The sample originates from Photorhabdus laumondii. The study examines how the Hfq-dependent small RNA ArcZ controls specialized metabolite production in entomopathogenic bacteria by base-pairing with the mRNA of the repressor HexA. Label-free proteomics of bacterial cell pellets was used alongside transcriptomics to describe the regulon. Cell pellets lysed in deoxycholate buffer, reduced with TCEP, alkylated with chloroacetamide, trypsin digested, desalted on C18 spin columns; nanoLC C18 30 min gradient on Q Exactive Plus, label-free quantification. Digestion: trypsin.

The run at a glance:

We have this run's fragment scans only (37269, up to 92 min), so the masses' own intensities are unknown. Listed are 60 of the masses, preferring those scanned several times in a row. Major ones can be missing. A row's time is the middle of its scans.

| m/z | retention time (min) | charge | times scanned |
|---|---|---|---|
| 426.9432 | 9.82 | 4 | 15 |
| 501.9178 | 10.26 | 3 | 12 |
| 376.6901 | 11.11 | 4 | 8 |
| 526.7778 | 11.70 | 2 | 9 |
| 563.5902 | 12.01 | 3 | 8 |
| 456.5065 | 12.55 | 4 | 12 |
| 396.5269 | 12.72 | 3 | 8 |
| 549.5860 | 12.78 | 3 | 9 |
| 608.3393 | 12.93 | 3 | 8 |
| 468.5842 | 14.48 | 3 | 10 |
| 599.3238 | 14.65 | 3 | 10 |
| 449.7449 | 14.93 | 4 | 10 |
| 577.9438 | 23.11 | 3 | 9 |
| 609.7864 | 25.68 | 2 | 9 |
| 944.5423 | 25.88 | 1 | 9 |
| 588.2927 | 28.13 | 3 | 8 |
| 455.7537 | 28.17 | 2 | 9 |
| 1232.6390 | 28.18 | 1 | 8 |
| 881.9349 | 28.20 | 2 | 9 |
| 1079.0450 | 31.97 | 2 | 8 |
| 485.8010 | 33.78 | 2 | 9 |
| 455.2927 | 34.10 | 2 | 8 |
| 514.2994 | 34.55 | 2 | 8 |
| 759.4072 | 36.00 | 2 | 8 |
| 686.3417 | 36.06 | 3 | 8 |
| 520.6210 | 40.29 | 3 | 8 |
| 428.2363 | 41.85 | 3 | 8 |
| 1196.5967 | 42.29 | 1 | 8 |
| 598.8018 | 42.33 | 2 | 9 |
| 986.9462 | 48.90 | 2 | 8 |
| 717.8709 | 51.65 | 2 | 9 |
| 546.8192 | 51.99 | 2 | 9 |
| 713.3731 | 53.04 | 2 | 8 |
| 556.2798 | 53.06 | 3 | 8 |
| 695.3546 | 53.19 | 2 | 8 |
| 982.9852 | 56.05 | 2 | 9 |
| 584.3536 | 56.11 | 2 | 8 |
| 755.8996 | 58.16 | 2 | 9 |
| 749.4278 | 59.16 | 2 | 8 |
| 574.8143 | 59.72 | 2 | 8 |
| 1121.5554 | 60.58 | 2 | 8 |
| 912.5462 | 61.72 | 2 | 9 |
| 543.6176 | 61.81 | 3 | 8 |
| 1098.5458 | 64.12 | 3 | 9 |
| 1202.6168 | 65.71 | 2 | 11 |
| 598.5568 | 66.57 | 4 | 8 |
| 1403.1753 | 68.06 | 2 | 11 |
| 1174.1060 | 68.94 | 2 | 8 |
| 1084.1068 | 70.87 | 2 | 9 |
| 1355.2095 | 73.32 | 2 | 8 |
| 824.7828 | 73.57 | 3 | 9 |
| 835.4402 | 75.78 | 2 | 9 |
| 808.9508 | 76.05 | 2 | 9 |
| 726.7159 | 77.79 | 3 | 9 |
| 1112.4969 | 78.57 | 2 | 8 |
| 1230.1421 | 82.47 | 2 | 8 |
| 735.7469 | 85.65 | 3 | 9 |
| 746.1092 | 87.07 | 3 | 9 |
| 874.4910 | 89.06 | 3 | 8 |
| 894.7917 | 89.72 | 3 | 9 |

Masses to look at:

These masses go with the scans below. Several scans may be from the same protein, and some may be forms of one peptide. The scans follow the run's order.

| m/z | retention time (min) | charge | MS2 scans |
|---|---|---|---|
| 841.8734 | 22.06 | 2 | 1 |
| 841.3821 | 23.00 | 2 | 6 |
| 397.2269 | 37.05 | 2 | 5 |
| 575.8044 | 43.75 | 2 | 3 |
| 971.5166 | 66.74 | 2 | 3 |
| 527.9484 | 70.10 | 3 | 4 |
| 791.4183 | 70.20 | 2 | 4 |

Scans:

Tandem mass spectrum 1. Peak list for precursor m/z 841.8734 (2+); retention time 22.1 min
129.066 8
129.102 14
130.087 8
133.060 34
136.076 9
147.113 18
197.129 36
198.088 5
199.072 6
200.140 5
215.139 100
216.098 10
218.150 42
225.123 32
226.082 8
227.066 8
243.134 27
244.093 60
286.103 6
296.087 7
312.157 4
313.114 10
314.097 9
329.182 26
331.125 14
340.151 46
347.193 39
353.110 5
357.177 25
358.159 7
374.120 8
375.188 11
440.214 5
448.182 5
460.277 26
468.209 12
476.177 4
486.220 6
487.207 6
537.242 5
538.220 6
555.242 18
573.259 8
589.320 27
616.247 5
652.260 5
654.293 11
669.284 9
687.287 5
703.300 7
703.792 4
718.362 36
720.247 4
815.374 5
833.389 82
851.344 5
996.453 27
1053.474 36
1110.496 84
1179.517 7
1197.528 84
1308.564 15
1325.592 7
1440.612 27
Hits:
- EIDQSGGYN(+0.98)EEIEAK - 99%
Ion assignments: a2 = 215.139, y10 = 1110.496, y11 = 1197.528, y7 = 833.389, DQ internal = 244.093, b3-H2O = 340.151, y2 = 218.150, y3 = 347.193, y9 = 1053.474, y6 = 718.362, b2-H2O = 225.123, b2 = 243.134, y5 = 589.320, y8 = 996.453, y13 = 1440.612, y4 = 460.277, y3-H2O = 329.182, IDQ internal = 357.177, y1 = 147.113, b5-H2O = 555.242, y12-NH3 = 1308.564, y1-H2O = 129.102, DQS internal = 331.125, b4-H2O = 468.209, y12-H2O²⁺ = 654.293, DQS-H2O internal = 313.114, QS internal = 216.098, immonium Y = 136.076, b7-H2O = 669.284, y1-NH3 = 130.087, N(+0.98)EE internal = 374.120, b3 = 358.159, y11-H2O = 1179.517, y12 = 1325.592, N(+0.98)EEI internal = 487.207, b4 = 486.220, y2-H2O = 200.140, QS-H2O internal = 198.088, y7-H2O = 815.374

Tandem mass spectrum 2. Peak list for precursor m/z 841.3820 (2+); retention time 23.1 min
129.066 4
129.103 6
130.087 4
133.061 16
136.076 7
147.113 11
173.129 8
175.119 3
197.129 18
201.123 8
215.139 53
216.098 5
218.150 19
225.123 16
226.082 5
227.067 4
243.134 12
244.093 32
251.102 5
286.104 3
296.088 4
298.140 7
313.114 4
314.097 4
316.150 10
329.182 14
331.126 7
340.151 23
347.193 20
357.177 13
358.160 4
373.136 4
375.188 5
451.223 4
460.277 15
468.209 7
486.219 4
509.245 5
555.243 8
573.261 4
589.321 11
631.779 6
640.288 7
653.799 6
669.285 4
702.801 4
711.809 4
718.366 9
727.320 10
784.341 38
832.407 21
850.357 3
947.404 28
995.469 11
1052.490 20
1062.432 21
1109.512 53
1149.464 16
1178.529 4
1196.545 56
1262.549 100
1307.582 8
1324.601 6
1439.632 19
Against scan 1, the neutral mass is about 0.98 Da lighter. Recurring here: scan 1's b3, b4, y1, y2, y3, y4, y5 and y6. Shifted by that mass: scan 1's y7 to 832.407, y8 to 995.469, y9 to 1052.490, y10 to 1109.512, y11 to 1196.545.
Hits:
- EIDQSGGYNEEIEAK - 99%
Ion assignments: y11 = 1196.545, y10 = 1109.512, a2 = 215.139, DQ internal = 244.093, b3-H2O = 340.151, y7 = 832.407, y9 = 1052.490, y3 = 347.193, y2 = 218.150, y13 = 1439.632, b2-H2O = 225.123, y4 = 460.277, y3-H2O = 329.182, IDQ internal = 357.177, b2 = 243.134, y8 = 995.469, y5 = 589.321, y1 = 147.113, y6 = 718.366, y12-NH3 = 1307.582, y2-NH3 = 201.123, immonium Y = 136.076, DQS internal = 331.126, b4-H2O = 468.209, y12-H2O²⁺ = 653.799, y1-H2O = 129.103, y12 = 1324.601, QS internal = 216.098, y1-NH3 = 130.087, b4 = 486.219, DQS-H2O internal = 313.114, y13-NH3²⁺ = 711.809, y11-H2O = 1178.529, b3 = 358.160, b7-H2O = 669.285, NEE internal = 373.136, b8 = 850.357

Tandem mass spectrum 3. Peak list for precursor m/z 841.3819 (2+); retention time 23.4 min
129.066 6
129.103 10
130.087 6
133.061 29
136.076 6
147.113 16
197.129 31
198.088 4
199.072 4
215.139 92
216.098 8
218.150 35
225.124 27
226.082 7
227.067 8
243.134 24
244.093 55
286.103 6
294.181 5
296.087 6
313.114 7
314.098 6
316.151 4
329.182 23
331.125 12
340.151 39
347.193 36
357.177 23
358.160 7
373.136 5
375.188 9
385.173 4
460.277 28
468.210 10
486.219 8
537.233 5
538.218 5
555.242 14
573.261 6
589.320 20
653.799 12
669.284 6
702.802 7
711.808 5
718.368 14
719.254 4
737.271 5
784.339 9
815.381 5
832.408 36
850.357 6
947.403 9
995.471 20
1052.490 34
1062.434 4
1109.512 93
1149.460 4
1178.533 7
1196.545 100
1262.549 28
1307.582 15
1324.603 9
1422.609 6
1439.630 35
Same precursor as scan 2 and at about the same time. Recurring here: scan 2's y6, y7, y8, y9, y10, y11, y12 and y13.
Hits:
- EIDQSGGYNEEIEAK - 99%
Ion assignments: y11 = 1196.545, y10 = 1109.512, a2 = 215.139, DQ internal = 244.093, b3-H2O = 340.151, y7 = 832.408, y3 = 347.193, y2 = 218.150, y13 = 1439.630, y9 = 1052.490, y4 = 460.277, b2-H2O = 225.124, b2 = 243.134, y3-H2O = 329.182, IDQ internal = 357.177, y8 = 995.471, y5 = 589.320, y1 = 147.113, y12-NH3 = 1307.582, y6 = 718.368, DQS internal = 331.125, y12-H2O²⁺ = 653.799, b4-H2O = 468.210, y1-H2O = 129.103, y12 = 1324.603, QS internal = 216.098, b4 = 486.219, y11-H2O = 1178.533, b3 = 358.160, DQS-H2O internal = 313.114, y1-NH3 = 130.087, b8 = 850.357, b7-H2O = 669.284, y13-NH3 = 1422.609, immonium Y = 136.076, NEE internal = 373.136, y7-NH3 = 815.381, y13-NH3²⁺ = 711.808, QS-H2O internal = 198.088

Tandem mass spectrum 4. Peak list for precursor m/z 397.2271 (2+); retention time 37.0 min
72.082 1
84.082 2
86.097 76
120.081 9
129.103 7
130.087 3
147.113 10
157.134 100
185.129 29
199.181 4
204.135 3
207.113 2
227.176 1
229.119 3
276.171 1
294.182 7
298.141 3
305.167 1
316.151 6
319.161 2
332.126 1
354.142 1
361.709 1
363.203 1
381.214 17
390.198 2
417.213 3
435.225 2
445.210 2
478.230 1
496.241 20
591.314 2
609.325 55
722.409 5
Hits:
- ALLDSFK - 99%
Ion assignments: a2 = 157.134, immonium L/I = 86.097, y5 = 609.325, b2 = 185.129, y4 = 496.241, y3 = 381.214, y1 = 147.113, immonium F = 120.081, y2 = 294.182, y1-H2O = 129.103, LDS internal = 316.151, y6 = 722.409, LL-CO internal = 199.181, LDS-H2O internal = 298.141, y1-NH3 = 130.087, LD internal = 229.119, immonium K-NH3 = 84.082, y5-H2O = 591.314, y5²⁺ = 305.167, LL internal = 227.176, y4-H2O = 478.230, y3-H2O = 363.203, y6²⁺ = 361.709, y2-H2O = 276.171

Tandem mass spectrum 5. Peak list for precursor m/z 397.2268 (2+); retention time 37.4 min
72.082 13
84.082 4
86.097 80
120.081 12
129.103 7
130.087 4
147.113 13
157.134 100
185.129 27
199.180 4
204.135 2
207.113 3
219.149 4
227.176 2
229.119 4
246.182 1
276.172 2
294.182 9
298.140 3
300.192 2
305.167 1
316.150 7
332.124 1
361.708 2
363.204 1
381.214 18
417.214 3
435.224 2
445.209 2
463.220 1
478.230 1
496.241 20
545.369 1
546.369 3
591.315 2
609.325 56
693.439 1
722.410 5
The same precursor as scan 4 and at about the same time. The peaks in common include scan 4's y1, y2, y3, y4, y5, y5²⁺, y6 and y6²⁺.
Hits:
- ALLDSFK - 99%
Ion assignments: a2 = 157.134, immonium L/I = 86.097, y5 = 609.325, b2 = 185.129, y4 = 496.241, y3 = 381.214, y1 = 147.113, immonium F = 120.081, y2 = 294.182, y1-H2O = 129.103, LDS internal = 316.150, y6 = 722.410, LL-CO internal = 199.180, immonium K-NH3 = 84.082, LD internal = 229.119, y1-NH3 = 130.087, LDS-H2O internal = 298.140, y5-H2O = 591.315, LL internal = 227.176, y2-H2O = 276.172, y6²⁺ = 361.708, y4-H2O = 478.230, y5²⁺ = 305.167, y3-H2O = 363.204, LDSF internal = 463.220

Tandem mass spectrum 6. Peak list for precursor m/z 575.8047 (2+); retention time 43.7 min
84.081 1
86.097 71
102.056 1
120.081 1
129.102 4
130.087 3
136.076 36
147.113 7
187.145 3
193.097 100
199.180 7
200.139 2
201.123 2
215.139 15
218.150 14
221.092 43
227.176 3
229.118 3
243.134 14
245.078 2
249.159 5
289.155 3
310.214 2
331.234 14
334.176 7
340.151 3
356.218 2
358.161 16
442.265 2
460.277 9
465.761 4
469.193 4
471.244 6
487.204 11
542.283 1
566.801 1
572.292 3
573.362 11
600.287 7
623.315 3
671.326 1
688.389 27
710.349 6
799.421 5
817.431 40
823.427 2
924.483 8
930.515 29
Hits:
- GYLEDIEIAK - 99%
Ion assignments: a2 = 193.097, immonium L/I = 86.097, b2 = 221.092, y7 = 817.431, immonium Y = 136.076, y8 = 930.515, y6 = 688.389, LED internal = 358.161, LE-CO internal = 215.139, LE internal = 243.134, y3 = 331.234, y2 = 218.150, EDIE internal = 487.204, y5 = 573.362, y4 = 460.277, y1 = 147.113, b3 = 334.176, LEDI internal = 471.244, y7-H2O = 799.421, y1-H2O = 129.102, y8²⁺ = 465.761, LED-H2O internal = 340.151, DI internal = 229.118, y1-NH3 = 130.087, y4-H2O = 442.265, y2-H2O = 200.139, y2-NH3 = 201.123, IEI internal = 356.218, ED internal = 245.078, immonium E = 102.056, parent-H2O²⁺ = 566.801, immonium K-NH3 = 84.081

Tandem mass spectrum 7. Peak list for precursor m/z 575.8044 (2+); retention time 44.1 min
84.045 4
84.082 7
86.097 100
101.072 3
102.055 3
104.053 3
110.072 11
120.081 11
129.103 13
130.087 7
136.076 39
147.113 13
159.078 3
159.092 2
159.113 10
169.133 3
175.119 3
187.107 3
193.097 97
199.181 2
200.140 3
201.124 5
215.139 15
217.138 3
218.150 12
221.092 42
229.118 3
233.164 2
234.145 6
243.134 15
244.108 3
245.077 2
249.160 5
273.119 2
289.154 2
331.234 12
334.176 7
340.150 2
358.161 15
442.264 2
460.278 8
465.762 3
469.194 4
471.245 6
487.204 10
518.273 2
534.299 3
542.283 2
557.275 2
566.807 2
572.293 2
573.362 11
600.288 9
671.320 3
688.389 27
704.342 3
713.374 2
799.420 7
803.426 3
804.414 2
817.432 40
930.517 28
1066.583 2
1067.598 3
Same precursor as scan 6 and at about the same time. The peaks in common include scan 6's y2, y3, y4, y5, y6, y7, y8 and y8²⁺.
Hits:
- GYLEDIEIAK - 99%
Ion assignments: immonium L/I = 86.097, a2 = 193.097, b2 = 221.092, y7 = 817.432, immonium Y = 136.076, y8 = 930.517, y6 = 688.389, LE internal = 243.134, LED internal = 358.161, LE-CO internal = 215.139, y1 = 147.113, y1-H2O = 129.103, y2 = 218.150, y3 = 331.234, y5 = 573.362, EDIE internal = 487.204, y4 = 460.278, immonium K-NH3 = 84.082, y1-NH3 = 130.087, y7-H2O = 799.420, b3 = 334.176, LEDI internal = 471.245, y2-NH3 = 201.124, immonium E-H2O = 84.045, y8²⁺ = 465.762, immonium E = 102.055, DI internal = 229.118, y2-H2O = 200.140, y4-H2O = 442.264, ED internal = 245.077, LED-H2O internal = 340.150

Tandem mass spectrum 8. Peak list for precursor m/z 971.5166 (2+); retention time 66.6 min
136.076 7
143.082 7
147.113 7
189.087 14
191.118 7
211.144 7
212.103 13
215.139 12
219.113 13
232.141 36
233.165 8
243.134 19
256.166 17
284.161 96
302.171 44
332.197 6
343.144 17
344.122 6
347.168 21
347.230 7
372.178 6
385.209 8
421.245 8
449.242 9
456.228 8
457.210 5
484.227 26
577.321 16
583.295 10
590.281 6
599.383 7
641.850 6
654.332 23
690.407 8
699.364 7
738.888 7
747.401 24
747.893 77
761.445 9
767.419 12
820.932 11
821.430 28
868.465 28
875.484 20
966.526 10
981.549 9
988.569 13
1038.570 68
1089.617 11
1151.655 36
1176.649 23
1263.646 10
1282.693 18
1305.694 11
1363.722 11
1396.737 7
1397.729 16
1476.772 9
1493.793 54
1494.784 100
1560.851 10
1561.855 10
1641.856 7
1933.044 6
Hits: none found

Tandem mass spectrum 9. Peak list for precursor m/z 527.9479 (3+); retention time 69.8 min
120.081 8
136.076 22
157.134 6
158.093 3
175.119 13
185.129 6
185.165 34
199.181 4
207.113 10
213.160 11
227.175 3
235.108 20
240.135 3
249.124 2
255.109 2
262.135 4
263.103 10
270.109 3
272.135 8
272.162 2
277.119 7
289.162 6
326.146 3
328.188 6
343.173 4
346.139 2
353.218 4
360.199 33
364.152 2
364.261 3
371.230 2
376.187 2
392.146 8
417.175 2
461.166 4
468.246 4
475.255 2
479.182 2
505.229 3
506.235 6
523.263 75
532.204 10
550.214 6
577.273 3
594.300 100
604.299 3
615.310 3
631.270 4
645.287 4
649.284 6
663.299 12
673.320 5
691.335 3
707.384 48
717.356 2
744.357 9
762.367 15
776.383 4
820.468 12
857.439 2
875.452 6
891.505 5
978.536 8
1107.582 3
Hits:
- VIDFESALLAYANR - 99%
Ion assignments: y5 = 594.300, y4 = 523.263, y6 = 707.384, a2 = 185.165, y3 = 360.199, immonium Y = 136.076, AY internal = 235.108, b7 = 762.367, y1 = 175.119, y7 = 820.468, b2 = 213.160, DF internal = 263.103, AY-CO internal = 207.113, b7-H2O = 744.357, y9 = 978.536, DFE internal = 392.146, y2-NH3 = 272.135, immonium F = 120.081, FE internal = 277.119, b3 = 328.188, b8 = 875.452, y2 = 289.162, y4-NH3 = 506.235, AL-CO internal = 157.134, AL internal = 185.129, y8 = 891.505, b6-H2O = 673.320, y3-NH3 = 343.173, y4²⁺ = 262.135, LL-CO internal = 199.181, b5 = 604.299, IDFE internal = 505.229, y10 = 1107.582, y5-NH3 = 577.273, LL internal = 227.175, y1-NH3 = 158.093, b6 = 691.335, IDF internal = 376.187, b4 = 475.255, FE-CO internal = 249.124, SAL internal = 272.162, FES internal = 364.152, b8-H2O = 857.439, FES-H2O internal = 346.139, DFES internal = 479.182

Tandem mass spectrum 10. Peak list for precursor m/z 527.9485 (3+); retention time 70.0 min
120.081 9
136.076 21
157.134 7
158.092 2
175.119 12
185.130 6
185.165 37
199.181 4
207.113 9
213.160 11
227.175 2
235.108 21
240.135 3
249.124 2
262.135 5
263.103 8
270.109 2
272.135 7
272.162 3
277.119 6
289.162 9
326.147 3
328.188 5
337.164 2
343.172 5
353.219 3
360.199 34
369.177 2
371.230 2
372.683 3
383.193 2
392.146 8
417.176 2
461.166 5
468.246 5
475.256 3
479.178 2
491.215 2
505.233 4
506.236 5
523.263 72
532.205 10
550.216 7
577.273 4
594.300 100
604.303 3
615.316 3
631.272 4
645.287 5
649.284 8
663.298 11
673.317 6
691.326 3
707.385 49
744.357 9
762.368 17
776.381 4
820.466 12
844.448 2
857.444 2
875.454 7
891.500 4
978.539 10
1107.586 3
The same precursor as scan 9 and at about the same time. Recurring here: that scan's y4, y4²⁺, y5, y6, y7, y8, y9 and y10.
Hits:
- VIDFESALLAYANR - 99%
Ion assignments: y5 = 594.300, y4 = 523.263, y6 = 707.385, a2 = 185.165, y3 = 360.199, immonium Y = 136.076, AY internal = 235.108, b7 = 762.368, y7 = 820.466, y1 = 175.119, b2 = 213.160, y9 = 978.539, b7-H2O = 744.357, AY-CO internal = 207.113, immonium F = 120.081, y2 = 289.162, DF internal = 263.103, DFE internal = 392.146, AL-CO internal = 157.134, b8 = 875.454, y2-NH3 = 272.135, b6-H2O = 673.317, FE internal = 277.119, AL internal = 185.130, y4²⁺ = 262.135, b3 = 328.188, y4-NH3 = 506.236, y3-NH3 = 343.172, y5-NH3 = 577.273, y8 = 891.500, IDFE internal = 505.233, LL-CO internal = 199.181, y10 = 1107.586, SAL internal = 272.162, b5 = 604.303, b6 = 691.326, b4 = 475.256, LL internal = 227.175, DFES internal = 479.178, FE-CO internal = 249.124, b8-H2O = 857.444, y1-NH3 = 158.092

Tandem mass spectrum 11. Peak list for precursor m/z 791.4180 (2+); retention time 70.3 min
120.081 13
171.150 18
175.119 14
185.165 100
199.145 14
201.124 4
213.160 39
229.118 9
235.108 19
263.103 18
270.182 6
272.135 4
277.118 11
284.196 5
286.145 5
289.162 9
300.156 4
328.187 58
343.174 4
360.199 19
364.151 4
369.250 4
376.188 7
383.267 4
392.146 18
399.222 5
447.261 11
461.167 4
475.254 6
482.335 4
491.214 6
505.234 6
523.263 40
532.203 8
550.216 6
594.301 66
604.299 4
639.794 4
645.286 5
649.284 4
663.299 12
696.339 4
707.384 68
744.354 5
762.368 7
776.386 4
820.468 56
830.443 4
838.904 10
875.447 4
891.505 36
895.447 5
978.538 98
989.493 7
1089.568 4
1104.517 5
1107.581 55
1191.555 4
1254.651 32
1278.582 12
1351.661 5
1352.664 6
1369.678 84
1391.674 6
The same neutral mass as scan 9, in a different charge state and at about the same time. Shared peaks include that scan's y3, y4, y5, y6, y7, y8, y9 and y10.
Hits:
- VIDFESALLAYANR - 99%
Ion assignments: a2 = 185.165, y9 = 978.538, y12 = 1369.678, y6 = 707.384, y5 = 594.301, b3 = 328.187, y7 = 820.468, y10 = 1107.581, y4 = 523.263, b2 = 213.160, y8 = 891.505, y11 = 1254.651, AY internal = 235.108, y3 = 360.199, DF internal = 263.103, DFE internal = 392.146, y1 = 175.119, immonium F = 120.081, FE internal = 277.118, a4 = 447.261, y2 = 289.162, ID internal = 229.118, IDF internal = 376.188, b7 = 762.368, y12-H2O iso1 = 1352.664, b4 = 475.254, IDFE internal = 505.234, b7-H2O = 744.354, y12-H2O = 1351.661, y10-H2O = 1089.568, b8 = 875.447, FES internal = 364.151, b5 = 604.299, ALLA internal = 369.250, ID-CO internal = 201.124, y2-NH3 = 272.135, y3-NH3 = 343.174

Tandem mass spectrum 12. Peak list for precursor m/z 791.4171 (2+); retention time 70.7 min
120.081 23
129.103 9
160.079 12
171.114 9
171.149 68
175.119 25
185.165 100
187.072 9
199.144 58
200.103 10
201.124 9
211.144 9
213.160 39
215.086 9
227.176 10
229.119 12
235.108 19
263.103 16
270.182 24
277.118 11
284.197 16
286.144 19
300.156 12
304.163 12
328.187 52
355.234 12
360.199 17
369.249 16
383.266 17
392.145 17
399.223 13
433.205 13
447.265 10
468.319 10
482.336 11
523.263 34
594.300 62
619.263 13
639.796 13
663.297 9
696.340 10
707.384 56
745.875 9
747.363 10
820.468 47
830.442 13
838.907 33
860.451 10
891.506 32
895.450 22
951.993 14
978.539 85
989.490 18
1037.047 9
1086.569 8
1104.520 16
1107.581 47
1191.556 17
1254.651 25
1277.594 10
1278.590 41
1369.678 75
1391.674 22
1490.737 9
Same precursor as scan 11 and at about the same time. Recurring here: that scan's y5, y6, y7, y8, y9, y10, y11 and y12.
Hits:
- VIDFESALLAYANR - 99%
Ion assignments: a2 = 185.165, y9 = 978.539, y12 = 1369.678, y5 = 594.300, y6 = 707.384, b3 = 328.187, y10 = 1107.581, y7 = 820.468, b2 = 213.160, y4 = 523.263, y8 = 891.506, y1 = 175.119, y11 = 1254.651, immonium F = 120.081, AY internal = 235.108, DFE internal = 392.145, y3 = 360.199, ALLA internal = 369.249, DF internal = 263.103, ID internal = 229.119, FE internal = 277.118, LL internal = 227.176, ID-CO internal = 201.124
Another precursor seems to contribute: VVVGLLLGEVISSNELKADEER [z=3] - b2 = 199.144, y2 = 304.163, b4 = 355.234, y3 = 433.205, b5 = 468.319, y5 = 619.263, y6 = 747.363, y7 = 860.451, y8 = 989.490, y11 = 1277.594

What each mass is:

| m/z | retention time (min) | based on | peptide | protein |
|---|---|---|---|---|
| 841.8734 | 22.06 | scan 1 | EIDQSGGYN(+0.98)EEIEAK | atpA |
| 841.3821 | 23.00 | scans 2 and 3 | EIDQSGGYNEEIEAK | atpA |
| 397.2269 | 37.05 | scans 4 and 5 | ALLDSFK | atpA |
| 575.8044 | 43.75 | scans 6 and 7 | GYLEDIEIAK | atpA |
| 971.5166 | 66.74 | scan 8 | unknown | - |
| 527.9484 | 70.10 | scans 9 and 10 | VIDFESALLAYANR | atpA |
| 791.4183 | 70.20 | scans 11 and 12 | VIDFESALLAYANR | atpA |

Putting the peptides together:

- Scans 1, 2, 3, 4, 5, 6, 7, 9, 10, 11 and 12: 4 peptides of ATP synthase subunit alpha (atpA, Q7NA92). These scans cover residues 454-477, 485-499 and 502-508 of its 513 residues.